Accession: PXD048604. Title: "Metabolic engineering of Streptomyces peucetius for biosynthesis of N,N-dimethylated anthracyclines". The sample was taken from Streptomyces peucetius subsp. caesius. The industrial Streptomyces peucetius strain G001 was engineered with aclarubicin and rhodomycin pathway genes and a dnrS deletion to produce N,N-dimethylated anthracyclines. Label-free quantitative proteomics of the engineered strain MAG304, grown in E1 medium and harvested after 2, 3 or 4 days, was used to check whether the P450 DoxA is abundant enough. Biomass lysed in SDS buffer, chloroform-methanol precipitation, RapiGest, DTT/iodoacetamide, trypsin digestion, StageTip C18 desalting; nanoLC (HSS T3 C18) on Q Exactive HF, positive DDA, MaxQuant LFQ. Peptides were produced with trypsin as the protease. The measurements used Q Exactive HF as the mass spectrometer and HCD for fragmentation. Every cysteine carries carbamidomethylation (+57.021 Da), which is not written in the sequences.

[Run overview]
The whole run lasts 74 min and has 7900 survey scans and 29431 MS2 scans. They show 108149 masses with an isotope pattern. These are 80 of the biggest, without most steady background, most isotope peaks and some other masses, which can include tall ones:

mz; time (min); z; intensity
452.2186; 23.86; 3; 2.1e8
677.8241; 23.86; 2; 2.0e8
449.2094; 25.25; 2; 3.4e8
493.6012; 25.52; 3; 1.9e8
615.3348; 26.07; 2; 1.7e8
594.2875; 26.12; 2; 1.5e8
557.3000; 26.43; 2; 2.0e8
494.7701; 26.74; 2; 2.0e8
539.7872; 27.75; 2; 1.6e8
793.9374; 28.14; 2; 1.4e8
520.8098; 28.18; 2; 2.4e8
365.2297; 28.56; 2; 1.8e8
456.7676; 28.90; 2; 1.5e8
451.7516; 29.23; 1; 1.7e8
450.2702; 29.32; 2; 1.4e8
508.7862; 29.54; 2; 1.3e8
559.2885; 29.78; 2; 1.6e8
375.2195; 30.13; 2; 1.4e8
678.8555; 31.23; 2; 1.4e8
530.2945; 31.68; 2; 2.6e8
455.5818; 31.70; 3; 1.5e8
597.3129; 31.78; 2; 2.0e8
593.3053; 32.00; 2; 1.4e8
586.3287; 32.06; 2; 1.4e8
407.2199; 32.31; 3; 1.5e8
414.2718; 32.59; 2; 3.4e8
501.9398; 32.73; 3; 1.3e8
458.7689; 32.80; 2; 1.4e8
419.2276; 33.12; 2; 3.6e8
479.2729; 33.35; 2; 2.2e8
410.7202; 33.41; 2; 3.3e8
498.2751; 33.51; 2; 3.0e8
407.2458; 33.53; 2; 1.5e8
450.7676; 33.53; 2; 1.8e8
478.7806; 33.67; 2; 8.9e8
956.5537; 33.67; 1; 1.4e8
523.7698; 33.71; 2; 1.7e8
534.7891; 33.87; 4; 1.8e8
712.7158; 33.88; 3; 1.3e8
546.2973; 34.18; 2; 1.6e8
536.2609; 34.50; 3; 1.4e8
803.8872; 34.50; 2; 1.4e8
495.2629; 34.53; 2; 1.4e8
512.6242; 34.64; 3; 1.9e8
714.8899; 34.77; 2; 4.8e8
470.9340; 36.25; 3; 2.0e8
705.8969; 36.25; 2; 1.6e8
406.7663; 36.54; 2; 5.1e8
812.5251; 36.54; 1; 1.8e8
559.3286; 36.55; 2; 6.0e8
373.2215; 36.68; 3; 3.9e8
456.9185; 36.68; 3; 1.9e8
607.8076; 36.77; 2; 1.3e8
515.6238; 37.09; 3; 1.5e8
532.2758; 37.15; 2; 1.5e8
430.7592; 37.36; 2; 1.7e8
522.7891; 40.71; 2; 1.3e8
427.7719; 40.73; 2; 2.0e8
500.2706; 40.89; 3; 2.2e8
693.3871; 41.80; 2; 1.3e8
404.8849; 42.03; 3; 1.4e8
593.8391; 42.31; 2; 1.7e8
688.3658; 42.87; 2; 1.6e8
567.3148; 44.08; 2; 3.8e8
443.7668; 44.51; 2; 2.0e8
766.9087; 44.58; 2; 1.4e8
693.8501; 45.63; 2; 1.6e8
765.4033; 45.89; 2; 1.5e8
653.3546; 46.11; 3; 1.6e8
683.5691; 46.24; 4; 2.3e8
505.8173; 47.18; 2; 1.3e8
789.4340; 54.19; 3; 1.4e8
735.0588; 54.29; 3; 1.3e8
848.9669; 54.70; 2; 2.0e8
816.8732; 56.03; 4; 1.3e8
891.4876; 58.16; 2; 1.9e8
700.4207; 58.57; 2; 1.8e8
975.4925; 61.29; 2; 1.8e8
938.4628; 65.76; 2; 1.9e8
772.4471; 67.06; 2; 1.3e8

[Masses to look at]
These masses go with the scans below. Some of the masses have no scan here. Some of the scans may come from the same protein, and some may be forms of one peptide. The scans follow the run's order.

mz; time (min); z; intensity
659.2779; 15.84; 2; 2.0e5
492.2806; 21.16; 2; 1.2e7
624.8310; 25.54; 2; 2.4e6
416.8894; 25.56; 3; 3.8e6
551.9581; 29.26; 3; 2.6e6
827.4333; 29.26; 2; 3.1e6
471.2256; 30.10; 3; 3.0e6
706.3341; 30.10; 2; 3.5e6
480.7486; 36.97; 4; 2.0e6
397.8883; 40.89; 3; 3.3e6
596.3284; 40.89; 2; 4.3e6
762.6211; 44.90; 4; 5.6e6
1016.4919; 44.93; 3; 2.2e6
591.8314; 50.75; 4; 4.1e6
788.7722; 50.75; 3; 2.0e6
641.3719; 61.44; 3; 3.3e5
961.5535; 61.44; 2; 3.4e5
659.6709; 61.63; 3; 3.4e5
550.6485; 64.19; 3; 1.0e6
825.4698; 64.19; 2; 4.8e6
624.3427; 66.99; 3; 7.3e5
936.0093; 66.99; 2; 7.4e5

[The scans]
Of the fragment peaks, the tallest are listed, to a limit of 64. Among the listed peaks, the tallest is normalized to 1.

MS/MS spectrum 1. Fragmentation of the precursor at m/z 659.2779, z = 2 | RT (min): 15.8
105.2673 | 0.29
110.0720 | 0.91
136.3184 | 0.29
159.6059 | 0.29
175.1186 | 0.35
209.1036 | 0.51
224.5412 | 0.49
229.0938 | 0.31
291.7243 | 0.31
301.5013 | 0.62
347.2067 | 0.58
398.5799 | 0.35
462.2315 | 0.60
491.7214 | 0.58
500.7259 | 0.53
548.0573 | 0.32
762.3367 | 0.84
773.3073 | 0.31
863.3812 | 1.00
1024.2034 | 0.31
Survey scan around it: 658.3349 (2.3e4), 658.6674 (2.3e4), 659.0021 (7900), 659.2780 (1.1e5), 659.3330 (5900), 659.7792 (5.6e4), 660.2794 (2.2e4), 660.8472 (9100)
What each peak is: y1+ +R (175.1186); y3+ +AT (347.2067); y4+ +D (462.2315); y7+ +NAD (762.3367); y8+ +T (863.3812); y9++ +H (500.7259); y9-H2O++ (491.7214); AH internal (209.1036); imm H (110.0720)
Peptide candidates:
1. MDAHTNADDATR [very strong]
Source protein: Pyruvate dehydrogenase (Acetyl-transferring) E1 component subunit alpha (pdhA, A0ABY6IHU1)

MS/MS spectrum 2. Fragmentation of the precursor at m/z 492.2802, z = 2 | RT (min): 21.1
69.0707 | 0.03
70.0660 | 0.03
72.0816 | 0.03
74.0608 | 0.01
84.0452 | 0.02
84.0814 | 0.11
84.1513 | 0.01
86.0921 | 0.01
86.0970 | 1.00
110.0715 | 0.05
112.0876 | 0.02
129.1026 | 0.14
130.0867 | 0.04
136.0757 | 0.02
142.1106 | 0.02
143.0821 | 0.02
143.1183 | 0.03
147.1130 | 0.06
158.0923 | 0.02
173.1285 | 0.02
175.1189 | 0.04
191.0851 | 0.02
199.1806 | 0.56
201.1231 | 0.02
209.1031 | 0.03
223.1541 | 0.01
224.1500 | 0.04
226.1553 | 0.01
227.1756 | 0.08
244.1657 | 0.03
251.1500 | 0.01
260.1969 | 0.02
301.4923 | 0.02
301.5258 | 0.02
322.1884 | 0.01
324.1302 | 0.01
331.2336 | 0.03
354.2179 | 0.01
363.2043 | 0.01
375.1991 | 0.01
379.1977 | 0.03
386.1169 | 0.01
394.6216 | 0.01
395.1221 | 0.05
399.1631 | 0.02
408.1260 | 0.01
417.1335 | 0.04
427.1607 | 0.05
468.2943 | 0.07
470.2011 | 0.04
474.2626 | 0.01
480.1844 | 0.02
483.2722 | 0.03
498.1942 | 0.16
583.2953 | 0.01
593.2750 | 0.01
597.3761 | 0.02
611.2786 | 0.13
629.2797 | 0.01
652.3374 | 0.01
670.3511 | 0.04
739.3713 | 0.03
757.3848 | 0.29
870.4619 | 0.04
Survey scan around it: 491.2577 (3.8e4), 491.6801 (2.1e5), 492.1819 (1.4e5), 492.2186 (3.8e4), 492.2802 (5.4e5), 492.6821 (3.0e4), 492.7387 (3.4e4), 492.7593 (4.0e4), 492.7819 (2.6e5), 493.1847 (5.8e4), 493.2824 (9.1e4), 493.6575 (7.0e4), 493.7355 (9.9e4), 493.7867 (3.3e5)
What each peak is: -
Peptide candidates: none found

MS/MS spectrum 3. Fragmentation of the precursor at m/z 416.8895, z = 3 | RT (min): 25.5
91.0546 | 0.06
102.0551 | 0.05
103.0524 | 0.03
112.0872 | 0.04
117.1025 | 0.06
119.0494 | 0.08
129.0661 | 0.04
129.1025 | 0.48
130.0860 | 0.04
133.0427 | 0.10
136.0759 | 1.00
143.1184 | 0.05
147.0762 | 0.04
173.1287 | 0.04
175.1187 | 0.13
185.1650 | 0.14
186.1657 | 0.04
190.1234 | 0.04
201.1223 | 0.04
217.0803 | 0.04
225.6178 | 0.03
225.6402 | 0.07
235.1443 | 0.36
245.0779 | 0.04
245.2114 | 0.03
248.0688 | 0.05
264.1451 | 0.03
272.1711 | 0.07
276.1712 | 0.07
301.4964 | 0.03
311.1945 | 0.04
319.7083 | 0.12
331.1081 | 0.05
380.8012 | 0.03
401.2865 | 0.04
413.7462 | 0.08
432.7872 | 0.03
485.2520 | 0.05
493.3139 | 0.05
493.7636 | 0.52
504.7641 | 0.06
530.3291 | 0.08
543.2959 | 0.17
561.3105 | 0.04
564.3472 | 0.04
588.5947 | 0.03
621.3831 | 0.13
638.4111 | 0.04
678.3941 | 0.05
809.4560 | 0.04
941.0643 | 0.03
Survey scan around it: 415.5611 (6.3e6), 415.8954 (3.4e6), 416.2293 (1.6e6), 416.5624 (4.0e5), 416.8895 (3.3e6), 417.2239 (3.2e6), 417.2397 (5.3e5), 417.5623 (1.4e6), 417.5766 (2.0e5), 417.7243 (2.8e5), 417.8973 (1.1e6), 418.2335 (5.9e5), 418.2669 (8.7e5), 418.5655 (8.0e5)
What each peak is: y1+ +R (175.1187); y2+ +P (272.1711); y5+ +PLR (638.4111); y5++ (319.7083); y7++ +ST (413.7462); y8++ +C (493.7636); y9++ +V (543.2959); y5-NH3+ (621.3831); y5-NH3++ (311.1945); y7-NH3+ (809.4560); y8-NH3++ (485.2520); a2+ (235.1443); CS internal (248.0688); imm R-NH3 (112.0872); imm C(cam) (133.0427); imm Y (136.0759)
Peptide candidates:
1. YVCSTPLRPR [very strong]
Source protein: Dihydropyrimidinase (hydA, A0ABY6IEL8)

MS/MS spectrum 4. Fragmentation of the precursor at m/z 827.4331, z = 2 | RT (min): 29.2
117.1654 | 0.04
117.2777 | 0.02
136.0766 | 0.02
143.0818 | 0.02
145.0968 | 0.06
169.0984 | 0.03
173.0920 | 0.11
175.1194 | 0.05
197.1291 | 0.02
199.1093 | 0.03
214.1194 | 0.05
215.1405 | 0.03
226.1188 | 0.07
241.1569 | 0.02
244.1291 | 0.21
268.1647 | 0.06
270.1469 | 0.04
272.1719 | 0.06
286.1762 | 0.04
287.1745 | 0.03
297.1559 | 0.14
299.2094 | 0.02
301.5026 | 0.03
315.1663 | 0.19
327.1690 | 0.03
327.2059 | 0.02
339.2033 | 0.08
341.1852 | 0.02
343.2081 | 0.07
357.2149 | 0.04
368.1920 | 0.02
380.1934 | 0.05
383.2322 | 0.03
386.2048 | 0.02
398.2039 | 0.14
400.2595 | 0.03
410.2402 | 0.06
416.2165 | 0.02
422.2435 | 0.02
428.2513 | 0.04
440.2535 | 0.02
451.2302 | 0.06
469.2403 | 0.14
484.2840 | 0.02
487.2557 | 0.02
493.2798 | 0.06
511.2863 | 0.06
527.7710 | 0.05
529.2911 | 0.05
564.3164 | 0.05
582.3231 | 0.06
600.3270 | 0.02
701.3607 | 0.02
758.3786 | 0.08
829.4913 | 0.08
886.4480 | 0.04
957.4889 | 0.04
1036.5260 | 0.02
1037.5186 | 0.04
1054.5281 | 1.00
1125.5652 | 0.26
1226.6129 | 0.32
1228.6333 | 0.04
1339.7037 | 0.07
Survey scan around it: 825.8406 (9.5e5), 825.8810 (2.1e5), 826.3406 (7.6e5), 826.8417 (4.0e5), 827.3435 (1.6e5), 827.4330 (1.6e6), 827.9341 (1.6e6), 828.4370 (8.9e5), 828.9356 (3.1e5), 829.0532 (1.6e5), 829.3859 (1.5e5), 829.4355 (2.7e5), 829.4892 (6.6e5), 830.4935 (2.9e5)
What each peak is: y1+ +R (175.1194); y2+ +P (272.1719); y3+ +A (343.2081); y7+ (701.3607); y8+ +G (758.3786); y9+ +Q (886.4480); y11+ +PA (1054.5281); y11++ (527.7710); y12+ +A (1125.5652); y13+ +T (1226.6129); y14+ +L (1339.7037); b2+ +TA (173.0920); b3+ +A (244.1291); b4+ +A (315.1663); b5+ +L (428.2513); b6+ +T (529.2911); b7+ +A (600.3270); b3-H2O+ (226.1188); b4-H2O+ (297.1559); b5-H2O+ (410.2402); b6-H2O+ (511.2863); b7-H2O+ (582.3231); b12-NH3+ (1037.5186); a2+ (145.0968); AA internal (143.0818); AP internal (169.0984); LT-H2O internal (197.1291); AAA internal (214.1194); LT internal (215.1405); ALT-H2O internal (268.1647); TAP internal (270.1469); ALT internal (286.1762); AALT internal (357.2149); APAQ internal (368.1920); LTAP internal (383.2322)
Peptide candidates:
1. TAAALTAPAQGTAGEAPR [very strong]

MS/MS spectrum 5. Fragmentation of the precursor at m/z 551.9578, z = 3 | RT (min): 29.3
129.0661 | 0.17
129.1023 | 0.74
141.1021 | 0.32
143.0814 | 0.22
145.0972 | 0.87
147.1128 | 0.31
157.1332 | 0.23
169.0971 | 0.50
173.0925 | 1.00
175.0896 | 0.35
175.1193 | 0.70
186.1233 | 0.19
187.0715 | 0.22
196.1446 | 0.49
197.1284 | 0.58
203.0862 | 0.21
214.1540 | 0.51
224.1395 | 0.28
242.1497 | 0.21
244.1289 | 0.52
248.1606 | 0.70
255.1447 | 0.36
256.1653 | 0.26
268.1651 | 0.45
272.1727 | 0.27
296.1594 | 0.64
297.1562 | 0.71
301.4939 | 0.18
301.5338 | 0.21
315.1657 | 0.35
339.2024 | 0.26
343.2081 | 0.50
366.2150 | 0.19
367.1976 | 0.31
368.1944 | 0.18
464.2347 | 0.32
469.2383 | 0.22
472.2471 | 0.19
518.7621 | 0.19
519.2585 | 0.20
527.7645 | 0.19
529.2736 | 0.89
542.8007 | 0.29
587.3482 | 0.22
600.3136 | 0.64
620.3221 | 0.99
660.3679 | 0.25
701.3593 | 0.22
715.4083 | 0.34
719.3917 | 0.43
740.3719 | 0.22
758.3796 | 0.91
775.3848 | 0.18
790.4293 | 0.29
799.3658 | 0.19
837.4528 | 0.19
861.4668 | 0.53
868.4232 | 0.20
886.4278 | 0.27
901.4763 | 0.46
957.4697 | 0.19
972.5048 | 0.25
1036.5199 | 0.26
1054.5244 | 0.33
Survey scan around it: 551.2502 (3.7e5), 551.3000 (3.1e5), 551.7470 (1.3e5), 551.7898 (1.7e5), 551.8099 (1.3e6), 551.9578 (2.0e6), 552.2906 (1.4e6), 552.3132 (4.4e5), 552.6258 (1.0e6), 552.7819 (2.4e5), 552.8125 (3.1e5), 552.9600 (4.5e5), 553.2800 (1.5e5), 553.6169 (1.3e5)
Same neutral mass as scan 4, at another charge and at about the same time. Recurring here: that scan's y1+, y2+, y3+, y7+, y8+, y9+, y11+ and y11++.
What each peak is: y1+ +R (175.1193); y2+ +P (272.1727); y3+ +A (343.2081); y4+ +E (472.2471); y5+ +G (529.2736); y6+ +A (600.3136); y7+ +T (701.3593); y8+ +G (758.3796); y9+ +Q (886.4278); y10+ +A (957.4697); y11+ +P (1054.5244); y11++ (527.7645); b2+ +TA (173.0925); b3+ +A (244.1289); b4+ +A (315.1657); y2-NH3+ (255.1447); y8-H2O+ (740.3719); y9-H2O+ (868.4232); y11-H2O+ (1036.5199); y11-H2O++ (518.7621); y11-NH3++ (519.2585); b4-H2O+ (297.1562); a2+ (145.0972); AG internal (129.0661); AP-CO internal (141.1021); AA internal (143.0814); AP internal (169.0971); GE internal (187.0715); AAL internal (256.1653); APAQ internal (368.1944)
Peptide candidates:
1. TAAALTAPAQGTAGEAPR [very strong]

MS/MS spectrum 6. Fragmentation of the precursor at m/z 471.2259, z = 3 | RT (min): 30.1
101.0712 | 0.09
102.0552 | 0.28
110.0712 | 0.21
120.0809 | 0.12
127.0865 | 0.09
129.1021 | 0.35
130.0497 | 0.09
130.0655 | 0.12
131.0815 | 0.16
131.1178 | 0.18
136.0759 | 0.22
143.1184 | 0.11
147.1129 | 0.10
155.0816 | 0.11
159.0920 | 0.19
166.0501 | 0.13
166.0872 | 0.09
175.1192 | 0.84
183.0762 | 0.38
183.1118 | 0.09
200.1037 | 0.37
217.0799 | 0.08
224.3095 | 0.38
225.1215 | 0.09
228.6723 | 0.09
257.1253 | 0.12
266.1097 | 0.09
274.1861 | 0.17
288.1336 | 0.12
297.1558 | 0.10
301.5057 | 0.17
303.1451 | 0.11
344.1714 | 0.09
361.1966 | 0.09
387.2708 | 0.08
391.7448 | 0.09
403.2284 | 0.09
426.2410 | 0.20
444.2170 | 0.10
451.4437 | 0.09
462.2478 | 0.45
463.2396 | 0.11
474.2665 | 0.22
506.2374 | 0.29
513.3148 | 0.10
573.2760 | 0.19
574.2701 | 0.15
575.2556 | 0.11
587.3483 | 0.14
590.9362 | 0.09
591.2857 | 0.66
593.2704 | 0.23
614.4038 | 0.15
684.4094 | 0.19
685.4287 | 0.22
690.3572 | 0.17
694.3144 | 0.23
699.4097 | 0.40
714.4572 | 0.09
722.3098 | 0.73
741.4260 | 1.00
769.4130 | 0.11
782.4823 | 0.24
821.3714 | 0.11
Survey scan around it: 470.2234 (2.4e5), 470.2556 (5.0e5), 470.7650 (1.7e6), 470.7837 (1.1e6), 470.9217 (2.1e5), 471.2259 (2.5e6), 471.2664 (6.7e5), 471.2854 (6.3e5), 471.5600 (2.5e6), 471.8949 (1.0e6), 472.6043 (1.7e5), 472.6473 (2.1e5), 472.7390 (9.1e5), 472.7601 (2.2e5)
What each peak is: y1+ +R (175.1192); y2+ +W (361.1966); y3+ +T (462.2478); y4+ +E (591.2857); y5+ +V (690.3572); b4+ (506.2374); b5+ +S (593.2704); b6+ +E (722.3098); b7+ +V (821.3714); y2-NH3+ (344.1714); y4-H2O+ (573.2760); y4-NH3+ (574.2701); b2-NH3+ (303.1451); b5-H2O+ (575.2556); b5-H2O++ (288.1336); a6+ (694.3144); imm E (102.0552); imm Y (136.0759); imm W (159.0920)
Peptide candidates:
1. YRADSEVETWR [very strong]
Source protein: Pyruvate dehydrogenase (Acetyl-transferring) E1 component subunit alpha (pdhA, A0ABY6IHU1)

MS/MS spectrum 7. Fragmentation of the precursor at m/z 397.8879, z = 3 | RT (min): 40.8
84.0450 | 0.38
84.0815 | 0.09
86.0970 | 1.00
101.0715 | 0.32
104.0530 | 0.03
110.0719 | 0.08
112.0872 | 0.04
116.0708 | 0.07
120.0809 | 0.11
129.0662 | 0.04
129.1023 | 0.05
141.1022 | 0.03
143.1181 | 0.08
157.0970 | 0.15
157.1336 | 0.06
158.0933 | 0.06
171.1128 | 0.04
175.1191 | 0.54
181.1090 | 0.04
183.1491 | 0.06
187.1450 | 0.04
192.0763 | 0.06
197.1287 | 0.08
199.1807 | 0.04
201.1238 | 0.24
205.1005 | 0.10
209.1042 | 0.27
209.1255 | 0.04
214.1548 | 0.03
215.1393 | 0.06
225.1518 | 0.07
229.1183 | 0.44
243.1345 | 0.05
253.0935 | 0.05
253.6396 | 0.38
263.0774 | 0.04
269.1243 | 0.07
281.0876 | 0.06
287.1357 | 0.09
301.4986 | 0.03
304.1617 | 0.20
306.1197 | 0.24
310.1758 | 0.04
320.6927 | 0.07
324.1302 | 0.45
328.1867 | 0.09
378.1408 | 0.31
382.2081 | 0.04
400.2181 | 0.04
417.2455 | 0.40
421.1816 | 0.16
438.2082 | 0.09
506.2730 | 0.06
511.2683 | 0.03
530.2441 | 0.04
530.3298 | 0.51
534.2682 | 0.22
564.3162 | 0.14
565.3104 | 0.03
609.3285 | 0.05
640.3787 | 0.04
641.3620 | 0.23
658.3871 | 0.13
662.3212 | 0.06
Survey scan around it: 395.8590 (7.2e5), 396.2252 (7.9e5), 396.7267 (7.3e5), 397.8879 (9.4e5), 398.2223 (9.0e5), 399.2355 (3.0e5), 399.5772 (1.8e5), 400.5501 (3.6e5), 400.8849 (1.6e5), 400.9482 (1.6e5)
What each peak is: y1+ +R (175.1191); y2+ +E (304.1617); y3+ +L (417.2455); y3++ (209.1255); y4+ +L (530.3298); y5+ +Q (658.3871); b2+ +AH (209.1042); b3+ +D (324.1302); b4+ +P (421.1816); b5+ +I (534.2682); b6+ +Q (662.3212); y1-NH3+ (158.0933); y2-NH3+ (287.1357); y3-NH3+ (400.2181); y5-H2O+ (640.3787); y5-NH3+ (641.3620); y5-H2O++ (320.6927); b3-H2O+ (306.1197); a2+ (181.1090); a5+ (506.2730); LE-CO internal (215.1393); LE internal (243.1345); HD internal (253.0935); imm E-H2O (84.0450); imm L/I (86.0970); imm Q (101.0715); imm H (110.0719); imm R-NH3 (112.0872)
Peptide candidates:
1. AHDPIQLLER [very strong]
Source protein: Pyruvate dehydrogenase (Acetyl-transferring) E1 component subunit alpha (pdhA, A0ABY6IHU1)

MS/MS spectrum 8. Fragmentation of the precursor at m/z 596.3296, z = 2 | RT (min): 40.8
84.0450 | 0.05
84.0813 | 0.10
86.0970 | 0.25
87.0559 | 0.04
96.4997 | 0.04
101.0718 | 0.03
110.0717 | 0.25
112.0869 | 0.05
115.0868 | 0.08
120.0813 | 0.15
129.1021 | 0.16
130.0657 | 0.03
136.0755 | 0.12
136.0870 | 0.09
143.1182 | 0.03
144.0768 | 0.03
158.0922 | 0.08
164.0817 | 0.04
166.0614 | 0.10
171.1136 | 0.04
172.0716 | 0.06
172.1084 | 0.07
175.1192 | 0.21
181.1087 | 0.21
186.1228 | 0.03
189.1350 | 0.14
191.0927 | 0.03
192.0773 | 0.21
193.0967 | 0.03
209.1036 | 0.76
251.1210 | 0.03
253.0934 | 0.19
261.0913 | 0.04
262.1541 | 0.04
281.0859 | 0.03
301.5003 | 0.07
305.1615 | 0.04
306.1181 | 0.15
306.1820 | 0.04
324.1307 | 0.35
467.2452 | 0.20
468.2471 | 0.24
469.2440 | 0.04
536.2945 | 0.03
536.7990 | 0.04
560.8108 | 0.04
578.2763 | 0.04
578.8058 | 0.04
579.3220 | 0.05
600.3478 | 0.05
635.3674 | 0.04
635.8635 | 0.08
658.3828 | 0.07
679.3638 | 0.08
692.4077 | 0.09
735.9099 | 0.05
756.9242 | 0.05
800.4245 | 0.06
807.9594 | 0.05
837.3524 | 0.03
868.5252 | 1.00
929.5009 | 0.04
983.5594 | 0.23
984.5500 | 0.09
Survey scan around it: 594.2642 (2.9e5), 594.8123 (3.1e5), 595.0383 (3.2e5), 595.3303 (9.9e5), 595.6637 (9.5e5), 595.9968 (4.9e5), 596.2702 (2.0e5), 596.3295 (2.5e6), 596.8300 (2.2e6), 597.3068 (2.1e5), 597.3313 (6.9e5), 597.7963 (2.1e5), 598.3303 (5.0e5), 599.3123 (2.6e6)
Same neutral mass as scan 7, at another charge and at about the same time. Shared peaks include that scan's b2+, b3+, y1+ and y5+.
What each peak is: y1+ +R (175.1192); y5+ (658.3828); y7+ +PI (868.5252); y8+ +D (983.5594); y9++ +H (560.8108); b2+ +AH (209.1036); b3+ +D (324.1307); y1-NH3+ (158.0922); b2-H2O+ (191.0927); b3-H2O+ (306.1181); a2+ (181.1087); HD internal (253.0934); imm E-H2O (84.0450); imm L/I (86.0970); imm Q (101.0718); imm H (110.0717); imm R-NH3 (112.0869)
Peptide candidates:
1. AHDPIQLLER [very strong]
Source protein: Pyruvate dehydrogenase (Acetyl-transferring) E1 component subunit alpha (pdhA, A0ABY6IHU1)

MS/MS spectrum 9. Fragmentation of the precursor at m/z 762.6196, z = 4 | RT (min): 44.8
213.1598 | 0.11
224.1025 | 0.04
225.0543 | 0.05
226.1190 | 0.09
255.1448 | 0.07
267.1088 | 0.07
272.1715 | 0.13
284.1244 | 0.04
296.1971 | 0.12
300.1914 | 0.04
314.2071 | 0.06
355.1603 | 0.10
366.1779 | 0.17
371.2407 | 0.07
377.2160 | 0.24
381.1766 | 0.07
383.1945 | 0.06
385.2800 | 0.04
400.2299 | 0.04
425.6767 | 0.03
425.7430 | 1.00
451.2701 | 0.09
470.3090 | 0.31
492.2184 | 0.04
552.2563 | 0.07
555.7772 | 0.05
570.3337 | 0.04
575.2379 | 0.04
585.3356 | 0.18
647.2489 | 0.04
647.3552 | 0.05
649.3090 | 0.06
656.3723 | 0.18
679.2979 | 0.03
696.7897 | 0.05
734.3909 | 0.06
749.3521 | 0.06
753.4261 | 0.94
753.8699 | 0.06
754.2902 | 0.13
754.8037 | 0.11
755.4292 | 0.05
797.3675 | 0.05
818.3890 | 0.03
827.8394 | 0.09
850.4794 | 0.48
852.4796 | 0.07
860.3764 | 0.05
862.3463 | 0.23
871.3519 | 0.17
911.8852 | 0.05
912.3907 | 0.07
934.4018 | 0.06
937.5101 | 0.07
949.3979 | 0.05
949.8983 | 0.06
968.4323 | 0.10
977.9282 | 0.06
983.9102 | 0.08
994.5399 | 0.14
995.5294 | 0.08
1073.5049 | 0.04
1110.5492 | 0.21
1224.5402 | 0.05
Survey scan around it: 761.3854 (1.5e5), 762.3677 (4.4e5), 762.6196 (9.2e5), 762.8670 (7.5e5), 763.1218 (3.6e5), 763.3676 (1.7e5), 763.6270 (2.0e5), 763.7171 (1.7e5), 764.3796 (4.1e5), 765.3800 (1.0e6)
What each peak is: y2+ +PR (272.1715); y3+ +V (371.2407); y4+ +V (470.3090); y5+ +D (585.3356); y6+ +A (656.3723); y7+ +P (753.4261); y7++ (377.2160); y8+ +P (850.4794); y8++ (425.7430); y9+ +S (937.5101); y10+ +G (994.5399); b2+ +VI (213.1598); b15++ (860.3764); y2-NH3+ (255.1448); b17-H2O++ (968.4323); PQ internal (226.1190); EH internal (267.1088); PAD internal (284.1244); VVP internal (296.1971); PQE internal (355.1603); PPAD internal (381.1766); PADV internal (383.1945); PQEH internal (492.2184)
Peptide candidates:
1. VIPQEHSGISCHCVDFSVGSPPADVVPR at M+1 [strong]

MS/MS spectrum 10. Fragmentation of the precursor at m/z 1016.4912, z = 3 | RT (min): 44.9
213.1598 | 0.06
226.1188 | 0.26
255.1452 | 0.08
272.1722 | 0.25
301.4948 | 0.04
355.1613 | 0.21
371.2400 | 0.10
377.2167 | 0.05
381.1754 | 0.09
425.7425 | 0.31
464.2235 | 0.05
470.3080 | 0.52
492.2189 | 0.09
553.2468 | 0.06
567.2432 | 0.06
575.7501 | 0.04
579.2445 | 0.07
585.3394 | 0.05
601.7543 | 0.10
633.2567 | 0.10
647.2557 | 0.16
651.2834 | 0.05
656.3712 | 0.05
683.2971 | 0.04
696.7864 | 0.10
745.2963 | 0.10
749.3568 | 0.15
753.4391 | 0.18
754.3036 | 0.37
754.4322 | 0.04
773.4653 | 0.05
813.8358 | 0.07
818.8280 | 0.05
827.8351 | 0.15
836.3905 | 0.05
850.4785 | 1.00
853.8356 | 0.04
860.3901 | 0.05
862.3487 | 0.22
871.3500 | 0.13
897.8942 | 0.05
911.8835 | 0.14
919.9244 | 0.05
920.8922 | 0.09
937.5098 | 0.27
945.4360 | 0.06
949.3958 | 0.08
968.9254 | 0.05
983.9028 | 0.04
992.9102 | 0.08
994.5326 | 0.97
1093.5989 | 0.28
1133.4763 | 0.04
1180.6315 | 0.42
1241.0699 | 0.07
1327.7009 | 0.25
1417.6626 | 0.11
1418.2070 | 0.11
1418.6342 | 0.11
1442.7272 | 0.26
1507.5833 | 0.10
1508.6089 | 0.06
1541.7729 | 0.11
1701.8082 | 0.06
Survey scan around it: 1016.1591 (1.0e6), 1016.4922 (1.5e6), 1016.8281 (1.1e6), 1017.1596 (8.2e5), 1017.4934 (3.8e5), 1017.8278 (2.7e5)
What each peak is: y2+ +PR (272.1722); y3+ +V (371.2400); y4+ +V (470.3080); y5+ +D (585.3394); y6+ +A (656.3712); y7++ +P (377.2167); y8+ +P (850.4785); y8++ (425.7425); y9+ +S (937.5098); y10+ +G (994.5326); y11+ +V (1093.5989); y12+ +S (1180.6315); y13+ +F (1327.7009); y14+ +D (1442.7272); y26++ (1417.6626); y26+++ (945.4360); b2+ +VI (213.1598); b15++ (860.3901); y2-NH3+ (255.1452); b17-NH3++ (968.9254); PQ internal (226.1188); PQE internal (355.1613); PPAD internal (381.1754); PQEH internal (492.2189)
Peptide candidates:
1. VIPQEHSGISCHCVDFSVGSPPADVVPR at M+1 [very strong]

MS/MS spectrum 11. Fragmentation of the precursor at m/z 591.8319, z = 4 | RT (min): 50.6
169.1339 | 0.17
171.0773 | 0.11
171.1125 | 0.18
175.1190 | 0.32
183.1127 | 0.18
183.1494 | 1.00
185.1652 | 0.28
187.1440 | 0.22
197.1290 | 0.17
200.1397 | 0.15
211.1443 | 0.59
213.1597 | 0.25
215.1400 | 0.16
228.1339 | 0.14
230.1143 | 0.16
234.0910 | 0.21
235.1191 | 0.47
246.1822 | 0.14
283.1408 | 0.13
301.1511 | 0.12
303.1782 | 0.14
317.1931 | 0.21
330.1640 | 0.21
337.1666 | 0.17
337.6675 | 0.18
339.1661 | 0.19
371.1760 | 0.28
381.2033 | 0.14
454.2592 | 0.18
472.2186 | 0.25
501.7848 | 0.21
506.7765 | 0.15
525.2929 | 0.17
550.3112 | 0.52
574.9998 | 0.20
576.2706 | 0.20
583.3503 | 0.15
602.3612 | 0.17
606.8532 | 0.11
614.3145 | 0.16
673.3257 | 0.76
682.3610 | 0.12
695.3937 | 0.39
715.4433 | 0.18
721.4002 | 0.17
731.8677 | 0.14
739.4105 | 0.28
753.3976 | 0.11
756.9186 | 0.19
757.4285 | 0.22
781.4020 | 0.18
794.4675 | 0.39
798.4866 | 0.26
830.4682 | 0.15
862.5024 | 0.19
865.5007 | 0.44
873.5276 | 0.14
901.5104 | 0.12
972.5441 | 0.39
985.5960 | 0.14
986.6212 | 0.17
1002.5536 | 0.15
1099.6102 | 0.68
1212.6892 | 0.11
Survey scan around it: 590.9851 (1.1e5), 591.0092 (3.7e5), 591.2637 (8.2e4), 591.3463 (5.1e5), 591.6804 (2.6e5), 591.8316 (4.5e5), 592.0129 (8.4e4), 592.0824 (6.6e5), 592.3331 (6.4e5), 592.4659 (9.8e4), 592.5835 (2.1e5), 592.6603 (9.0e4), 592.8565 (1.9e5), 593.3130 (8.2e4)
What each peak is: y1+ +R (175.1190); y3+ +AA (317.1931); y4+ +H (454.2592); y5+ +A (525.2929); y7+ +GL (695.3937); y8+ +V (794.4675); y9+ +A (865.5007); y10+ +H (1002.5536); y10++ (501.7848); y11+ +P (1099.6102); y11++ (550.3112); y12+ +L (1212.6892); y12++ (606.8532); y14++ +TQ (721.4002); y15++ +A (756.9186); y17+++ +PL (574.9998); b2+ +VA (171.1125); AVG internal (228.1339); ATQ-H2O internal (283.1408); ATQ internal (301.1511); PLC internal (371.1760); PLCTPL internal (682.3610)
Peptide candidates:
1. VAPLCTPLATQLPHAVGLAHAAR [very strong]
Source protein: Pyruvate dehydrogenase (Acetyl-transferring) E1 component subunit alpha (pdhA, A0ABY6IHU1)

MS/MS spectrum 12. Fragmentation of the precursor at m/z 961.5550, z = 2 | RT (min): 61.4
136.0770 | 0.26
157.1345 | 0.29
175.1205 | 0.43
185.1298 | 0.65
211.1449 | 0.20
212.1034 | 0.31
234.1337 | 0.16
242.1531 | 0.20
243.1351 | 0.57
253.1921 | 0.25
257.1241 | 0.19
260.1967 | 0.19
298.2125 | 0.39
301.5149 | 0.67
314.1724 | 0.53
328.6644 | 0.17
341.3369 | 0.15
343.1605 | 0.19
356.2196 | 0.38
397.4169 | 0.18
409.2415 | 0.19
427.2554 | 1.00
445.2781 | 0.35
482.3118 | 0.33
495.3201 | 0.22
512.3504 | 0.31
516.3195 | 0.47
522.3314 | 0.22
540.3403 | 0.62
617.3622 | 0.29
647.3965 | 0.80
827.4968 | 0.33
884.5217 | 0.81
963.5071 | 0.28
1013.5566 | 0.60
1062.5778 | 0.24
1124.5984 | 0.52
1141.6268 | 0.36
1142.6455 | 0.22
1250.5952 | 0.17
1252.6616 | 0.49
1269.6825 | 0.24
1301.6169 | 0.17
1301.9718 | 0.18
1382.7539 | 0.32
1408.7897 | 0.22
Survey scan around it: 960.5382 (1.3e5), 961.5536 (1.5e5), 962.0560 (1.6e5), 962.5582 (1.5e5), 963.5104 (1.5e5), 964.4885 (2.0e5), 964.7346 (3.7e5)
What each peak is: y2+ +LK (260.1967); y4+ +GQ (445.2781); y5+ +A (516.3195); y6+ +T (617.3622); y8+ +PL (827.4968); y9+ +G (884.5217); y10+ +E (1013.5566); y11+ +Q (1141.6268); y12+ +Q (1269.6825); y13+ +L (1382.7539); b2+ +LA (185.1298); b3+ +L (298.2125); b4+ +E (427.2554); b5+ +L (540.3403); y11-NH3+ (1124.5984); y12-NH3+ (1252.6616); b4-H2O+ (409.2415); b5-H2O+ (522.3314); a2+ (157.1345); PL internal (211.1449); LE internal (243.1351); QQ internal (257.1241); ALE internal (314.1724); LEL internal (356.2196)
Peptide candidates:
1. LALELLQQEGPLTAGQLK [very strong]

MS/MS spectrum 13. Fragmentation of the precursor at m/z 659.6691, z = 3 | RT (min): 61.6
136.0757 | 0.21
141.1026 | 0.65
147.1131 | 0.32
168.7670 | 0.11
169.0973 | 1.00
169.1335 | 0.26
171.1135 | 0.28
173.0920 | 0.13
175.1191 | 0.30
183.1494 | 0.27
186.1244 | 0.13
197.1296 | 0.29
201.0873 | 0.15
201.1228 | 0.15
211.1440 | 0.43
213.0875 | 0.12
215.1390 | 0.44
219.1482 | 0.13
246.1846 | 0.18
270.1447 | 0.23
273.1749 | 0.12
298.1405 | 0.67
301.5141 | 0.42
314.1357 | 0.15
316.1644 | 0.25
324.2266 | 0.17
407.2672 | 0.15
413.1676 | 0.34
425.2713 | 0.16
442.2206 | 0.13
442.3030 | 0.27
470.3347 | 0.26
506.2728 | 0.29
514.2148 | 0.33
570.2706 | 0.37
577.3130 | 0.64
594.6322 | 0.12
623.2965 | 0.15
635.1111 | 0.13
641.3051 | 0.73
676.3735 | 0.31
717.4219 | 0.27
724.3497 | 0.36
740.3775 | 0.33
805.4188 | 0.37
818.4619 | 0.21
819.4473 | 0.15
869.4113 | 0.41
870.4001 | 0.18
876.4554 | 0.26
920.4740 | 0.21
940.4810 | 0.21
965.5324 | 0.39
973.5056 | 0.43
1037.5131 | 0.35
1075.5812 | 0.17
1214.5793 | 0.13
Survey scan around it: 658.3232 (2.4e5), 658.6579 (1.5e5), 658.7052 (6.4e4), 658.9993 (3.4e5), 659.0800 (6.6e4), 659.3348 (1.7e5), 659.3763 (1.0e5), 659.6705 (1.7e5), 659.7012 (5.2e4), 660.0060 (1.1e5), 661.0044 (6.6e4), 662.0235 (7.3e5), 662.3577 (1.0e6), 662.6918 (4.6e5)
What each peak is: y1+ +R (175.1191); y4+ +TM[Oxidation]F (570.2706); y5+ +A (641.3051); y6+ +V (740.3775); y7+ +E (869.4113); y9+ +PA (1037.5131); b3+ +TPD (314.1357); b5+ +AE (514.2148); b7+ +PL (724.3497); y4-CH4SO+ (506.2728); y5-CH4SO+ (577.3130); y5-H2O+ (623.2965); y6-CH4SO+ (676.3735); y7-CH4SO+ (805.4188); y8-CH4SO+ (876.4554); y9-CH4SO+ (973.5056); b9-H2O+ (920.4740); a2+ (171.1135); TPA internal (270.1447); AEP internal (298.1405); PLL internal (324.2266); PDAE internal (413.1676)
Peptide candidates:
1. TPDAEPLLTPAEVATM[Oxidation]FR at M+2 [very strong]
Source protein: Developmental transcriptional regulator BldC (bldC, A0ABY6IB66)

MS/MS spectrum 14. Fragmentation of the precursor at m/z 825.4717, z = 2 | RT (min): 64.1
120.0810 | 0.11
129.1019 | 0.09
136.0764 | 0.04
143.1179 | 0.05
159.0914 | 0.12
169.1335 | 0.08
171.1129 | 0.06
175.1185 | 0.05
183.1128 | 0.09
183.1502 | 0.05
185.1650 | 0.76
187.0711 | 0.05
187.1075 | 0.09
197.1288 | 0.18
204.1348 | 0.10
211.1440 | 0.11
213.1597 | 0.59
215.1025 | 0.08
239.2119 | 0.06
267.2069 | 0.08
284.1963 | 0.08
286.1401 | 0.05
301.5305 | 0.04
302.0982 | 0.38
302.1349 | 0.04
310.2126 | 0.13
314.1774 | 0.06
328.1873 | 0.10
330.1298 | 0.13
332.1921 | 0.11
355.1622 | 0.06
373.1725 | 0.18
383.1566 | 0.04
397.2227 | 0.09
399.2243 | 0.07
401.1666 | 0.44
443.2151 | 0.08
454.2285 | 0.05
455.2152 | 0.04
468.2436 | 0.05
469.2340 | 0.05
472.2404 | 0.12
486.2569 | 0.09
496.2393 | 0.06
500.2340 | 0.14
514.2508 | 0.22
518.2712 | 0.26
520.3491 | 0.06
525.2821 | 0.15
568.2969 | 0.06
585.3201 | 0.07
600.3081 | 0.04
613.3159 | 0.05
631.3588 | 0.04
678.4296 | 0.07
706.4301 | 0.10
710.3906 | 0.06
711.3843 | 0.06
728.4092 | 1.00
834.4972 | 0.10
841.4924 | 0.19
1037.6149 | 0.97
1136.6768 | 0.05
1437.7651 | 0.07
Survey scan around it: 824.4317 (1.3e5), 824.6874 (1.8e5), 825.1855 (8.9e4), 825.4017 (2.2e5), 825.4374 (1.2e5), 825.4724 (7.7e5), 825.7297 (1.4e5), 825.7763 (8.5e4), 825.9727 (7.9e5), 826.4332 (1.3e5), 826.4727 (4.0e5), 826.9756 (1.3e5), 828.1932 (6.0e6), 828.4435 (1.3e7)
What each peak is: y2+ +GK (204.1348); y3+ +Q (332.1921); y4+ +W (518.2712); y5+ +L (631.3588); y6+ +P (728.4092); y7+ +L (841.4924); y9+ +PV (1037.6149); y10+ +V (1136.6768); y13+ +ADD (1437.7651); b2+ +IV (213.1597); b3+ +A (284.1963); b4+ +D (399.2243); b5+ +D (514.2508); b6+ +V (613.3159); y1-H2O+ (129.1019); y2-NH3+ (187.1075); y6-NH3+ (711.3843); y13-H2O++ (710.3906); b5-H2O+ (496.2393); a2+ (185.1650); a5+ (486.2569); a6+ (585.3201); VA-CO internal (143.1179); VP-CO internal (169.1335); VA internal (171.1129); LP-CO internal (183.1502); AD internal (187.0711); VP internal (197.1288); LP internal (211.1440); DV internal (215.1025); VAD internal (286.1401); ADD internal (302.0982); PVL internal (310.2126); DDV internal (330.1298); PLW internal (397.2227); VADD internal (401.1666); PVLPL internal (520.3491); PLWQ internal (525.2821); PVLPLW internal (706.4301); imm W (159.0914)
Peptide candidates:
1. IVADDVPVLPLWQGK [very strong]

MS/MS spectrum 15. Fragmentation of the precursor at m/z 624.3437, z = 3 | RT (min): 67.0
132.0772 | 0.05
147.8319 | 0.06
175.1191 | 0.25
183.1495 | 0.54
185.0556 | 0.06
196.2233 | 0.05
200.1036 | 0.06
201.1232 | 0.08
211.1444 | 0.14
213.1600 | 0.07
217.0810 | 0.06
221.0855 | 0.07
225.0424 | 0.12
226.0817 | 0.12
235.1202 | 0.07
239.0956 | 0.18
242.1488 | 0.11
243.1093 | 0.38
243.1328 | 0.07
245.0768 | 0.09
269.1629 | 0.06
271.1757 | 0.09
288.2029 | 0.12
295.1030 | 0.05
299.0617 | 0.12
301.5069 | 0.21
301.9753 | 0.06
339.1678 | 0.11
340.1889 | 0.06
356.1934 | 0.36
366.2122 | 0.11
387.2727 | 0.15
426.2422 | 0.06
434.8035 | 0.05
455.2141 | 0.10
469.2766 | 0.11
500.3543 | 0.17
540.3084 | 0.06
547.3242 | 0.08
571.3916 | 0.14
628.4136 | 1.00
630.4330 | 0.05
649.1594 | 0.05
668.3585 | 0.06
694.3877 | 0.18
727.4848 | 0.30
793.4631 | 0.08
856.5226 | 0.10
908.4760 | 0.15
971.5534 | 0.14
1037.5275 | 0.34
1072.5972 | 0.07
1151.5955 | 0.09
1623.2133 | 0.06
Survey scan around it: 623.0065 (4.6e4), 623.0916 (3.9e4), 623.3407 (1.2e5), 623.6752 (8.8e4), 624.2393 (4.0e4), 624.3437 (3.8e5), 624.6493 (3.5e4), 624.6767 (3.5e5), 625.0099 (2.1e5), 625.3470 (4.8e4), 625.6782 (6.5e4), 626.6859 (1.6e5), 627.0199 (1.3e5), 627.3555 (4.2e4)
What each peak is: y1+ +R (175.1191); y2+ +L (288.2029); y3+ +V (387.2727); y4+ +L (500.3543); y5+ +A (571.3916); y6+ +G (628.4136); y7+ +V (727.4848); y8+ +E (856.5226); y9+ +D (971.5534); y10+ +T (1072.5972); b2+ +NQ (243.1093); b3+ +L (356.1934); b4+ +L (469.2766); b5+ +A (540.3084); y2-NH3+ (271.1757); b2-NH3+ (226.0817); b3-NH3+ (339.1678); AQ internal (200.1036); LV internal (213.1600); TD internal (217.0810); QL internal (242.1488); DE internal (245.0768)
Peptide candidates:
1. NQLLAQMTDEVGALVLR [very strong]

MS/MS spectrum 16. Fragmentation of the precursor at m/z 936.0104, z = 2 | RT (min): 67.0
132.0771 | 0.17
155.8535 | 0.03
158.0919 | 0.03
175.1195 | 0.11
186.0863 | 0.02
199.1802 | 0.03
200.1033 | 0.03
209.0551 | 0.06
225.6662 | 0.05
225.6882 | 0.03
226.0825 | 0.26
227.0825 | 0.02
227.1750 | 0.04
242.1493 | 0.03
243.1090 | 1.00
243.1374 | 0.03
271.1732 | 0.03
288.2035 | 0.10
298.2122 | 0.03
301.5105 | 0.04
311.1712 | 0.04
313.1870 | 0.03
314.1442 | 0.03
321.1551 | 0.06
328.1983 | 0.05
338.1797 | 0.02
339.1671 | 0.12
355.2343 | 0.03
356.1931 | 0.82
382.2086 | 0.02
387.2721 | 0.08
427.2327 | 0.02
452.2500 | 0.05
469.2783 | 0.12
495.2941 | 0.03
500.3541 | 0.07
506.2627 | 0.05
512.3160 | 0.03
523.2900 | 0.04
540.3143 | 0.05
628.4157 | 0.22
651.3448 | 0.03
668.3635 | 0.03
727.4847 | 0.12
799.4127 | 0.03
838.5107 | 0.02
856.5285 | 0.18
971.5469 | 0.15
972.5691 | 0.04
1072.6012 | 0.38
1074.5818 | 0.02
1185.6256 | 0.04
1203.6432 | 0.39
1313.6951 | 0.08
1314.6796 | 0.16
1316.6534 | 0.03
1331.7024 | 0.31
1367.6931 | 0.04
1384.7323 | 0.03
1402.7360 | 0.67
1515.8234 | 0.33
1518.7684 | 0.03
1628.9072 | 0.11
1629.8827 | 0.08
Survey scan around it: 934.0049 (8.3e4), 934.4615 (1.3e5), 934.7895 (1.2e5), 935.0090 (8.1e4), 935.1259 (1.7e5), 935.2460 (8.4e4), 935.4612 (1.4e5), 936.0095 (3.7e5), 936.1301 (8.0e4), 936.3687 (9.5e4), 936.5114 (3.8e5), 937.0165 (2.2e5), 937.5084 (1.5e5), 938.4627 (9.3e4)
Same neutral mass as scan 15, at another charge and at about the same time. Recurring here: that scan's y2+, y3+, y4+, y6+, y7+, y8+, y9+ and y10+.
What each peak is: y1+ +R (175.1195); y2+ +L (288.2035); y3+ +V (387.2721); y4+ +L (500.3541); y6+ +GA (628.4157); y7+ +V (727.4847); y8+ +E (856.5285); y9+ +D (971.5469); y10+ +T (1072.6012); y11+ +M (1203.6432); y12+ +Q (1331.7024); y13+ +A (1402.7360); y14+ +L (1515.8234); y15+ +L (1628.9072); b2+ +NQ (243.1090); b3+ +L (356.1931); b4+ +L (469.2783); b5+ +A (540.3143); b7+ +QM (799.4127); y1-NH3+ (158.0919); y8-H2O+ (838.5107); y11-H2O+ (1185.6256); y12-H2O+ (1313.6951); y12-NH3+ (1314.6796); y13-H2O+ (1384.7323); b2-NH3+ (226.0825); b3-H2O+ (338.1797); b3-NH3+ (339.1671); b4-NH3+ (452.2500); b5-NH3+ (523.2900); b6-NH3+ (651.3448); a3+ (328.1983); a5+ (512.3160); LL-CO internal (199.1802); AQ internal (200.1033); LL internal (227.1750); QL internal (242.1493); LLA internal (298.2122); LAQ internal (313.1870); QLL internal (355.2343)
Peptide candidates:
1. NQLLAQMTDEVGALVLR [very strong]

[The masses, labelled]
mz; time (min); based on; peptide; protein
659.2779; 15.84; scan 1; MDAHTNADDATR; pdhA
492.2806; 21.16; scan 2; unknown; -
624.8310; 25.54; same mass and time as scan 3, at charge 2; YVCSTPLRPR; hydA
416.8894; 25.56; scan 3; YVCSTPLRPR; hydA
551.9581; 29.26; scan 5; TAAALTAPAQGTAGEAPR; -
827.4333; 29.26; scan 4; TAAALTAPAQGTAGEAPR; -
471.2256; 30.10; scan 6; YRADSEVETWR; pdhA
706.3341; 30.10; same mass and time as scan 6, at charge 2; YRADSEVETWR; pdhA
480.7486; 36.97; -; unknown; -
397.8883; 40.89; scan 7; AHDPIQLLER; pdhA
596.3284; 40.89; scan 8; AHDPIQLLER; pdhA
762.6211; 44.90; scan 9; VIPQEHSGISCHCVDFSVGSPPADVVPR at M+1; -
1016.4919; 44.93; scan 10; VIPQEHSGISCHCVDFSVGSPPADVVPR at M+1; -
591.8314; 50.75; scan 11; VAPLCTPLATQLPHAVGLAHAAR; pdhA
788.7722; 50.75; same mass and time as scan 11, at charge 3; VAPLCTPLATQLPHAVGLAHAAR; pdhA
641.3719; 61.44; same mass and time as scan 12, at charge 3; LALELLQQEGPLTAGQLK; -
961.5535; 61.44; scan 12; LALELLQQEGPLTAGQLK; -
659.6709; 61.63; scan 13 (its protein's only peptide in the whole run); TPDAEPLLTPAEVATM[Oxidation]FR at M+2; bldC (rests on one peptide)
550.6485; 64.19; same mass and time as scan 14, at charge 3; IVADDVPVLPLWQGK; -
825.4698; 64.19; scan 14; IVADDVPVLPLWQGK; -
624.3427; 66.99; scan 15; NQLLAQMTDEVGALVLR; -
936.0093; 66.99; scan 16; NQLLAQMTDEVGALVLR; -

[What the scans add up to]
- Scans 1, 6, 7, 8 and 11: 4 peptides of Pyruvate dehydrogenase (Acetyl-transferring) E1 component subunit alpha (pdhA, A0ABY6IHU1). These scans cover residues 145-167 and 276-308 of its 380 residues.